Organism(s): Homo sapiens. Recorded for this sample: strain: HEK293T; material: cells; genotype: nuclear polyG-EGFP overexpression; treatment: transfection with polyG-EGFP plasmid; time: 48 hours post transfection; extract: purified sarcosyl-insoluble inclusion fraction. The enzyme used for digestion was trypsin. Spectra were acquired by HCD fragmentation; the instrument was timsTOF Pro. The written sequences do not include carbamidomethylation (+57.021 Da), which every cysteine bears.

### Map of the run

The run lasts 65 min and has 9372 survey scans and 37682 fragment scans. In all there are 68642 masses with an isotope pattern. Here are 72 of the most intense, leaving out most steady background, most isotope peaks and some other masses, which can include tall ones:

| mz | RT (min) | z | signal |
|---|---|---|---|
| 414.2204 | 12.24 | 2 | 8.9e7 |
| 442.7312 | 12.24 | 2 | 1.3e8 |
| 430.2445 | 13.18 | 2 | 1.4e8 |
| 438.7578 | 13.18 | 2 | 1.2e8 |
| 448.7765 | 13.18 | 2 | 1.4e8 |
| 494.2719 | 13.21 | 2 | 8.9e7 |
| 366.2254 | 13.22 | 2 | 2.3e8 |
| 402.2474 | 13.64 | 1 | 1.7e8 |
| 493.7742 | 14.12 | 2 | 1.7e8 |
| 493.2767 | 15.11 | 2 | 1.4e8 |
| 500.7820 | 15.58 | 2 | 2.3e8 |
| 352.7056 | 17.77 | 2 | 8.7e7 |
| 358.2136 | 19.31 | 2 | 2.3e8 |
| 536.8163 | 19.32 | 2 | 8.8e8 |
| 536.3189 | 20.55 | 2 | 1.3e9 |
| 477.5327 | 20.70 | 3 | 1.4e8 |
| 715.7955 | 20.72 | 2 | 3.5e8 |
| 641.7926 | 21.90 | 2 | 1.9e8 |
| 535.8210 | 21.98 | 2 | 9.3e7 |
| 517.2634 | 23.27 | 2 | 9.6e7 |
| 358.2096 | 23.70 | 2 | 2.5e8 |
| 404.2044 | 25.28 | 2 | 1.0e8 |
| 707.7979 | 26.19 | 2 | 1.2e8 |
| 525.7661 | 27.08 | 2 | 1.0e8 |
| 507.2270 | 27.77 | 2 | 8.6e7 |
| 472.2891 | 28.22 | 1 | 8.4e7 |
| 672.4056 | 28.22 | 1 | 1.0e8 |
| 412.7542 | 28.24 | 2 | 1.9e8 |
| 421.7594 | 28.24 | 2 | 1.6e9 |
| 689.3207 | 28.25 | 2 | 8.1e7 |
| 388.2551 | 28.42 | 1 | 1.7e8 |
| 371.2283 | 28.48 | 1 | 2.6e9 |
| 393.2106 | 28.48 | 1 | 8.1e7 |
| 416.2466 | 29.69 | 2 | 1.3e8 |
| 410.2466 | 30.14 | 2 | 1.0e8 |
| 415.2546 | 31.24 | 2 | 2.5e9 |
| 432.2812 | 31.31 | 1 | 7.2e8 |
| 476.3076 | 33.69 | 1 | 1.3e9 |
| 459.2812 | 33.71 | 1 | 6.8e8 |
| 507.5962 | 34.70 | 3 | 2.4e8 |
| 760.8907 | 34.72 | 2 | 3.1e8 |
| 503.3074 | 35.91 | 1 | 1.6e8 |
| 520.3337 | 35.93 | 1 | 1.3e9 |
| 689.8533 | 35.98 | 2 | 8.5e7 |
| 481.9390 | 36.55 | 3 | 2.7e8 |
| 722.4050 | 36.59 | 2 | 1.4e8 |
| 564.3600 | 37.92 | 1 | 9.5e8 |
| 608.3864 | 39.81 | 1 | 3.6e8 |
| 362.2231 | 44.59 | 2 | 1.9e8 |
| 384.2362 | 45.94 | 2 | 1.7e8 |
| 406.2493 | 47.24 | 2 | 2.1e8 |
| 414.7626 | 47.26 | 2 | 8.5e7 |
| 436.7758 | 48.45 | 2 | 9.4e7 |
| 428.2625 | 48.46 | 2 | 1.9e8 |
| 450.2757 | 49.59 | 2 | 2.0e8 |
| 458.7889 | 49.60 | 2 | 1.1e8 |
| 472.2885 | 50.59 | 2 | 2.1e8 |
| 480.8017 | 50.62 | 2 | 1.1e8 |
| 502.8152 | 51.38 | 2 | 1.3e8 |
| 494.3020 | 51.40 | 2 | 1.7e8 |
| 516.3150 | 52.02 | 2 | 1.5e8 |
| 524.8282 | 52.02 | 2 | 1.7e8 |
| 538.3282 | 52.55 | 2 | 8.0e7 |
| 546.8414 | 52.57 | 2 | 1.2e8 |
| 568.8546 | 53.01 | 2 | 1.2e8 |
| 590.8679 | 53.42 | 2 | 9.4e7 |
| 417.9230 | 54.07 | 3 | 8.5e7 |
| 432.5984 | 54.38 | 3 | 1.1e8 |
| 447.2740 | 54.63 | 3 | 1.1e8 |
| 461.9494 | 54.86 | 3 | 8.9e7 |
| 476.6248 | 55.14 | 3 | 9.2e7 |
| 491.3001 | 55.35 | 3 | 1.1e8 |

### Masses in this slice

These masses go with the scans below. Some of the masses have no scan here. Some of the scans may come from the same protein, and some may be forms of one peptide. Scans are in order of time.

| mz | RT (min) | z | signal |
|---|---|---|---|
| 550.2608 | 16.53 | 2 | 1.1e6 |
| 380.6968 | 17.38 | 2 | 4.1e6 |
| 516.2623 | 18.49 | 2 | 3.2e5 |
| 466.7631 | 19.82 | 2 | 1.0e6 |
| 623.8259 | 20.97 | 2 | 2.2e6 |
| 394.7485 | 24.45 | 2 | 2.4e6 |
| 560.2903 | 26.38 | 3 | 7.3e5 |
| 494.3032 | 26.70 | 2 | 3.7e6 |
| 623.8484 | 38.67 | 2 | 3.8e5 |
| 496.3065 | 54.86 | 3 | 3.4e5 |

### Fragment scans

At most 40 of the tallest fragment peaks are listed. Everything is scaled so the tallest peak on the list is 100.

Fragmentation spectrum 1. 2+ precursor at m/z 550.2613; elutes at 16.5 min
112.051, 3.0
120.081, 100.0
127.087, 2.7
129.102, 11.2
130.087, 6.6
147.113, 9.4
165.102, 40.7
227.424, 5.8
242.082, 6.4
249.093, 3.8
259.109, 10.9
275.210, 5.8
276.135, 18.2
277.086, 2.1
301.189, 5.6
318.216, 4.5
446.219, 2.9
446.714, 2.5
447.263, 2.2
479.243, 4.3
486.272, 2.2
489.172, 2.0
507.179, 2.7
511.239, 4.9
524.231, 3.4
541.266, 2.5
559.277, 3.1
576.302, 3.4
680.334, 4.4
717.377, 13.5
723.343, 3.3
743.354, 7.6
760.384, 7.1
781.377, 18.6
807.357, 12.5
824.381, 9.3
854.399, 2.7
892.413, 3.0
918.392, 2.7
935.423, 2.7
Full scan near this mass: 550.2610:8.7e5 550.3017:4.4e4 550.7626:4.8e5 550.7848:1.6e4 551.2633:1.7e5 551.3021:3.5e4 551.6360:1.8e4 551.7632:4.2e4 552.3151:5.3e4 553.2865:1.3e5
Marked peaks: 120.081: imm(F), 129.102: y1-H2O+, 130.087: y1-NH3+, 147.113: y1+, 249.093: int TM[Oxidation], 259.109: b2-NH3+, 276.135: b2+, 277.086: int M[Oxidation]E, 301.189: y2-NH3+, 318.216: y2+, 447.263: y3+, 507.179: int TM[Oxidation]EE, 524.231: b4+, 541.266: prec-H2O++, 559.277: y4-NH3+, 576.302: y4+, 723.343: y5+, 760.384: y6-CH4SO+, 807.357: y6-NH3+, 824.381: y6+, 935.423: y7-NH3+
Hits:
- FQTM[Oxidation]EEK[Carbamyl]K, fairly high
Protein: Large ribosomal subunit protein uL3 (RPL3, P39023)

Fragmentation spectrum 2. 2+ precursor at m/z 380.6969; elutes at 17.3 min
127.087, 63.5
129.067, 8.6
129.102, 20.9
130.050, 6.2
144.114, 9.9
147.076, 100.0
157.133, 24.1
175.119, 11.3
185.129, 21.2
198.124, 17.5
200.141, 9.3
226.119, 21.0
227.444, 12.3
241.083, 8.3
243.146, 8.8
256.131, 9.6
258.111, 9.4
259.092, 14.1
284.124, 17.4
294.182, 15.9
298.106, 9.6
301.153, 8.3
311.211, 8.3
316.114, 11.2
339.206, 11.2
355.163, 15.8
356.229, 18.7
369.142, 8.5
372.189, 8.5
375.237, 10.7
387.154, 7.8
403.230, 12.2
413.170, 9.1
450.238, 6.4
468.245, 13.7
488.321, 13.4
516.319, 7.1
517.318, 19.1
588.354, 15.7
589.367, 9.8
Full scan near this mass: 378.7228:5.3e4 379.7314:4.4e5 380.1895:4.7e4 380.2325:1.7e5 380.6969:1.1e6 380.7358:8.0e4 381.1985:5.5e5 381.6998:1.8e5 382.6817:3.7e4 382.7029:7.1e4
Marked peaks: no ion series assigned
Hits: none found

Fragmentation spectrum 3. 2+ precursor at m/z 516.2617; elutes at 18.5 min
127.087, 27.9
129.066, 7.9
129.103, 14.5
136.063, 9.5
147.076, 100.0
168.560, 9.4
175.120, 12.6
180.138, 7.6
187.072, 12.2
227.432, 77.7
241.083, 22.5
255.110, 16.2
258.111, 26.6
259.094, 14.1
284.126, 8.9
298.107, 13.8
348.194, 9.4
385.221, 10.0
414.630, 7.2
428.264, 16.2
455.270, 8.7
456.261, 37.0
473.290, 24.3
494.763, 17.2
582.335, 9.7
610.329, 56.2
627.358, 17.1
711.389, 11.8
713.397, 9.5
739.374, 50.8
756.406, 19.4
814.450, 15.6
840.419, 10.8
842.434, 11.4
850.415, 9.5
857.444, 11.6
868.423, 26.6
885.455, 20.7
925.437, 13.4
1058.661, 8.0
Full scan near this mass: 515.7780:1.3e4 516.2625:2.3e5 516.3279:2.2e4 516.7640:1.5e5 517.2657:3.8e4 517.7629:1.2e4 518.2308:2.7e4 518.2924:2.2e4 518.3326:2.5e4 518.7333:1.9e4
Marked peaks: 129.066: y2-H2O+, 147.076: y2+, 187.072: int EG, 241.083: int EE-H2O, 255.110: b2-NH3+, 258.111: y3-H2O+, 259.094: int EE, 385.221: b3+, 428.264: a4+, 456.261: b4+, 610.329: b5-NH3+, 627.358: b5+, 739.374: b6-NH3+, 756.406: b6+, 868.423: b7-NH3+, 885.455: b7+, 925.437: b8-NH3+
Hits:
- DRIAK[Carbamyl]EEGA, fairly high
Protein: Large ribosomal subunit protein uL3 (RPL3, P39023)

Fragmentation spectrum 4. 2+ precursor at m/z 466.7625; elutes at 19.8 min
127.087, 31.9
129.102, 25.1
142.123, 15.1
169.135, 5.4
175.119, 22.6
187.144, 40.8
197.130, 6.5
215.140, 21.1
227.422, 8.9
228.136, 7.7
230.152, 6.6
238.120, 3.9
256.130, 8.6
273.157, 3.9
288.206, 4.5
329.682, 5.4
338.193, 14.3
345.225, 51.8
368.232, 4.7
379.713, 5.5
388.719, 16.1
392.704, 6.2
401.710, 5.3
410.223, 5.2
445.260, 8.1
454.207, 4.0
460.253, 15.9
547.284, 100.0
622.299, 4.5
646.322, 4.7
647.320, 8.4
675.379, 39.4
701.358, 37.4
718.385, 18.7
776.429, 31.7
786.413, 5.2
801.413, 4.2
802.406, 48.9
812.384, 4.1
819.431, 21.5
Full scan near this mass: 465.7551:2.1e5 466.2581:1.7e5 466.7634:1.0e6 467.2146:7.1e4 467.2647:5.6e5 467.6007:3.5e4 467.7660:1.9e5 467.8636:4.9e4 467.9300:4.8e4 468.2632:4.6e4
Marked peaks: 175.119: y1+, 187.144: a2+, 197.130: b2-H2O+, 215.140: b2+, 228.136: b4-H2O++, 273.157: int TK[Carbamyl], 288.206: y2+, 345.225: y3+, 368.232: b3-H2O+, 379.713: b7++, 401.710: y7-NH3++, 410.223: y7++, 460.253: y4+, 547.284: y5+, 701.358: y6-NH3+, 718.385: y6+, 801.413: y7-H2O+, 802.406: y7-NH3+, 819.431: y7+
Hits:
- ITK[Carbamyl]SDGIR, fairly high
Protein: ADP/ATP translocase 3 (SLC25A6, P12236)

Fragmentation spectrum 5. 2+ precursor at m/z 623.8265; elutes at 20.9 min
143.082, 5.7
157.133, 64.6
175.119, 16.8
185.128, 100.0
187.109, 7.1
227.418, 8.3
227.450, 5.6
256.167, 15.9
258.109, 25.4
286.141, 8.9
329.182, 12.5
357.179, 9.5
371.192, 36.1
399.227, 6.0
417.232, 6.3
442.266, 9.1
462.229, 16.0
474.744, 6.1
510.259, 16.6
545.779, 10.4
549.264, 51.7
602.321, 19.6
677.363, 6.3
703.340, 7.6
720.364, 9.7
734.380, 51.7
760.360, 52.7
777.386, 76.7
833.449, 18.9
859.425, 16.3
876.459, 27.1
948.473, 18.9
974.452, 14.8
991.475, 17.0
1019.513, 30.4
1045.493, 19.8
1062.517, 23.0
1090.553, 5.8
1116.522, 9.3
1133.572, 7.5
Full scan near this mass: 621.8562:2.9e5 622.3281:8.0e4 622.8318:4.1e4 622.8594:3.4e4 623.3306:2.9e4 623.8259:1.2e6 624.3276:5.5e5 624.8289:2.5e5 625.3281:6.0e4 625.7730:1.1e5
Marked peaks: no ion series assigned
Hits: no reliable match

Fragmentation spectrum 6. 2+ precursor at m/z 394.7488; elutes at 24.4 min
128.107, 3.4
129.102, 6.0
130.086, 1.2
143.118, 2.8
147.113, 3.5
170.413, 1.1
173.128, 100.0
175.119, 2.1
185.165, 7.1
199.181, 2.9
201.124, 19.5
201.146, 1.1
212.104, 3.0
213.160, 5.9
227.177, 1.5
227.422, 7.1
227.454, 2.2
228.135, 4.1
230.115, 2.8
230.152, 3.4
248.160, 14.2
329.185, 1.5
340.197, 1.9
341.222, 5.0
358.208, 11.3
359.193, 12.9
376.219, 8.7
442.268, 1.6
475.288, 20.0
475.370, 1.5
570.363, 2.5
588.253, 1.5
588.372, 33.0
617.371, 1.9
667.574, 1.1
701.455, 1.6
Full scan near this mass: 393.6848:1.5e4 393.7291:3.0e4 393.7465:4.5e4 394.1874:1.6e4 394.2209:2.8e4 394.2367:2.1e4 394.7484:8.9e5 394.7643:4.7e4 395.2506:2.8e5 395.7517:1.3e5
Marked peaks: 129.102: y1-H2O+, 130.086: y1-NH3+, 147.113: y1+, 173.128: a2+, 185.165: int LV-CO, 199.181: int LL-CO, 201.124: b2+, 212.104: int QT-H2O, 213.160: int LV, 227.177: int LL, 228.135: int VQ, 230.115: int QT, 230.152: y2-H2O+, 248.160: y2+, 329.185: int VQT, 358.208: y3-H2O+, 359.193: y3-NH3+, 376.219: y3+, 442.268: int LVQT, 475.288: y4+, 570.363: y5-H2O+, 588.372: y5+, 701.455: y6+
Hits:
- SLLVQTK, high
Protein: Large ribosomal subunit protein uL3 (RPL3, P39023)

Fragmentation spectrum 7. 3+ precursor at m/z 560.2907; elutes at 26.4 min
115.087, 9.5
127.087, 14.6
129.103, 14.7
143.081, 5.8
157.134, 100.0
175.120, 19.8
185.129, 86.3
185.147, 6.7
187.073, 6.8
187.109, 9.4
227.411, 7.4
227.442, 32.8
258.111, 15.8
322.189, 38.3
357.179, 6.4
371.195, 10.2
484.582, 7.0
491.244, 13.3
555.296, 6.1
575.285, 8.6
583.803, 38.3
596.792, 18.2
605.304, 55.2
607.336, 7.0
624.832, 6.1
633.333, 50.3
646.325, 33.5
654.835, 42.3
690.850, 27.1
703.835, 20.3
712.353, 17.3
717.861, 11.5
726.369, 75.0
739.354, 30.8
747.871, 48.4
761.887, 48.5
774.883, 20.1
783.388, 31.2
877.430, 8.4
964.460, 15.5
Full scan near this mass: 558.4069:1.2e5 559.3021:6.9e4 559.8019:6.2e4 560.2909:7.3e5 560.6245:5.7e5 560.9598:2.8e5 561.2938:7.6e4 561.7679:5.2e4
Marked peaks: 115.087: int AA-CO, 143.081: int AA, 157.134: a2+, 175.120: y1+, 185.129: b2+, 187.073: int AD, 258.111: int AAD, 322.189: y2+, 357.179: int AADV, 371.195: b4+, 491.244: y8++, 596.792: y10-NH3++, 605.304: y10++, 607.336: y4+, 646.325: y11-NH3++, 654.835: y11++, 703.835: y12-NH3++, 712.353: y12++, 739.354: y13-NH3++, 747.871: y13++, 774.883: y14-NH3++, 783.388: y14++, 877.430: y7-NH3+, 964.460: y8-NH3+
Hits:
- LAADVGK[Carbamyl]SGTEREFR, medium
Protein: ADP/ATP translocase 3 (SLC25A6, P12236), if the peptide is right

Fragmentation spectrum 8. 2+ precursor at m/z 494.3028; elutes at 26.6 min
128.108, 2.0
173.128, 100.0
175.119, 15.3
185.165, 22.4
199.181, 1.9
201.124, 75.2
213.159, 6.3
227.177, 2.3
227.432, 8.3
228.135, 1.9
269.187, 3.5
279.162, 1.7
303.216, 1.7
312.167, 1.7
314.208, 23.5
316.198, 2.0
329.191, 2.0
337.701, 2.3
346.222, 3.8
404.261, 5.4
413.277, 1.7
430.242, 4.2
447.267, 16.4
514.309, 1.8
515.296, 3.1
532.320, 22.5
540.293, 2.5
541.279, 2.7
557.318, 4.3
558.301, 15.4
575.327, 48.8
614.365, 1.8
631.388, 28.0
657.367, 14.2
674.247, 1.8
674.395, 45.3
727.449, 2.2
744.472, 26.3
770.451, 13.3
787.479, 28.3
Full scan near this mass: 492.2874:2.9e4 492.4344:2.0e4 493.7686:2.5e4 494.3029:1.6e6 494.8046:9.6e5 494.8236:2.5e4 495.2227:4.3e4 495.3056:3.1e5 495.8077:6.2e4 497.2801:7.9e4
Compared with scan 6, this peptide measures about 199.11 Da heavier. The peaks in common include scan 6's b2+. Moved by the same mass: scan 6's y1+ to 346.222 (y2+ here), y2+ to 447.267 (y3+ here), y3+ to 575.327 (y4+ here), y4+ to 674.395 (y5+ here), y5+ to 787.479 (y6+ here).
Marked peaks: 173.128: a2+, 175.119: y1+, 185.165: int LV-CO, 199.181: int LL-CO, 201.124: b2+, 213.159: int LV, 227.177: int LL, 228.135: int VQ, 279.162: y4-H2O++, 314.208: b3+, 329.191: y2-NH3+, 337.701: y5++, 346.222: y2+, 413.277: b4+, 430.242: y3-NH3+, 447.267: y3+, 557.318: y4-H2O+, 558.301: y4-NH3+, 575.327: y4+, 657.367: y5-NH3+, 674.395: y5+, 770.451: y6-NH3+, 787.479: y6+
Hits:
- SLLVQTK[Carbamyl]R, fairly high
Protein: Large ribosomal subunit protein uL3 (RPL3, P39023)

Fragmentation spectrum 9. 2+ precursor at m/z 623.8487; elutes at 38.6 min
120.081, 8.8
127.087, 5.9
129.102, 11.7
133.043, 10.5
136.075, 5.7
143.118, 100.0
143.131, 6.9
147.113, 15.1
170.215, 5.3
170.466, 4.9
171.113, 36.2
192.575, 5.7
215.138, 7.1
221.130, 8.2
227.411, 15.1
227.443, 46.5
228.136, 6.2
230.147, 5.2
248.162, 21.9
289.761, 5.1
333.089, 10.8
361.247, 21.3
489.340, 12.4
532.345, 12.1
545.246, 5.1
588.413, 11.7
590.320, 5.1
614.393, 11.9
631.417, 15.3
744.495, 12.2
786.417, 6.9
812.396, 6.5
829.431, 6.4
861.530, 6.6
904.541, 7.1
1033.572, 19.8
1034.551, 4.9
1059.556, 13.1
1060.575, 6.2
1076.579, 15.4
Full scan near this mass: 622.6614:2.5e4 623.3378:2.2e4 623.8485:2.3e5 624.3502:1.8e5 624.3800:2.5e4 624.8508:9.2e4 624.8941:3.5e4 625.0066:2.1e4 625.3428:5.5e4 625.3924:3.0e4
Marked peaks: 129.102: y1-H2O+, 133.043: imm(C(cam)), 143.118: a2+, 147.113: y1+, 171.113: b2+, 215.138: int IT, 228.136: b3+, 230.147: y2-H2O+, 248.162: y2+, 333.089: int GDC, 361.247: y3+, 532.345: y4+, 614.393: y5-NH3+, 631.417: y5+, 744.495: y6+, 904.541: y7+, 1059.556: y9-NH3+, 1076.579: y9+
Hits:
- GLGDCLVK[Carbamyl]ITK, fairly high
Protein: ADP/ATP translocase 3 (SLC25A6, P12236)

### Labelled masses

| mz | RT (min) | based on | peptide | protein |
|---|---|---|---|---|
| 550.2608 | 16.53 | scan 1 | FQTM[Oxidation]EEK[Carbamyl]K | RPL3 |
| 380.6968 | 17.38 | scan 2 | unknown | - |
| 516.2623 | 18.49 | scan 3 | DRIAK[Carbamyl]EEGA | RPL3 |
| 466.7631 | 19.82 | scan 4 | ITK[Carbamyl]SDGIR | SLC25A6 |
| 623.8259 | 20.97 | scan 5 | unknown | - |
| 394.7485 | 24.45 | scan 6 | SLLVQTK | RPL3 |
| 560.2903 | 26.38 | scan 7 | LAADVGK[Carbamyl]SGTEREFR (uncertain) | SLC25A6, if the peptide is right |
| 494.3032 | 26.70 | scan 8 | SLLVQTK[Carbamyl]R | RPL3 |
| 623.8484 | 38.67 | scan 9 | GLGDCLVK[Carbamyl]ITK | SLC25A6 |
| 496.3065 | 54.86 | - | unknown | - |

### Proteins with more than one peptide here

- Scans 1, 3, 6 and 8: 4 peptides of Large ribosomal subunit protein uL3 (RPL3, P39023). These scans cover residues 350-357, 379-386 and 395-403 of its 403 residues.
- Scans 4 and 9: 2 peptides of ADP/ATP translocase 3 (SLC25A6, P12236). These scans cover residues 156-171 of its 298 residues. Scan 7 may belong here too.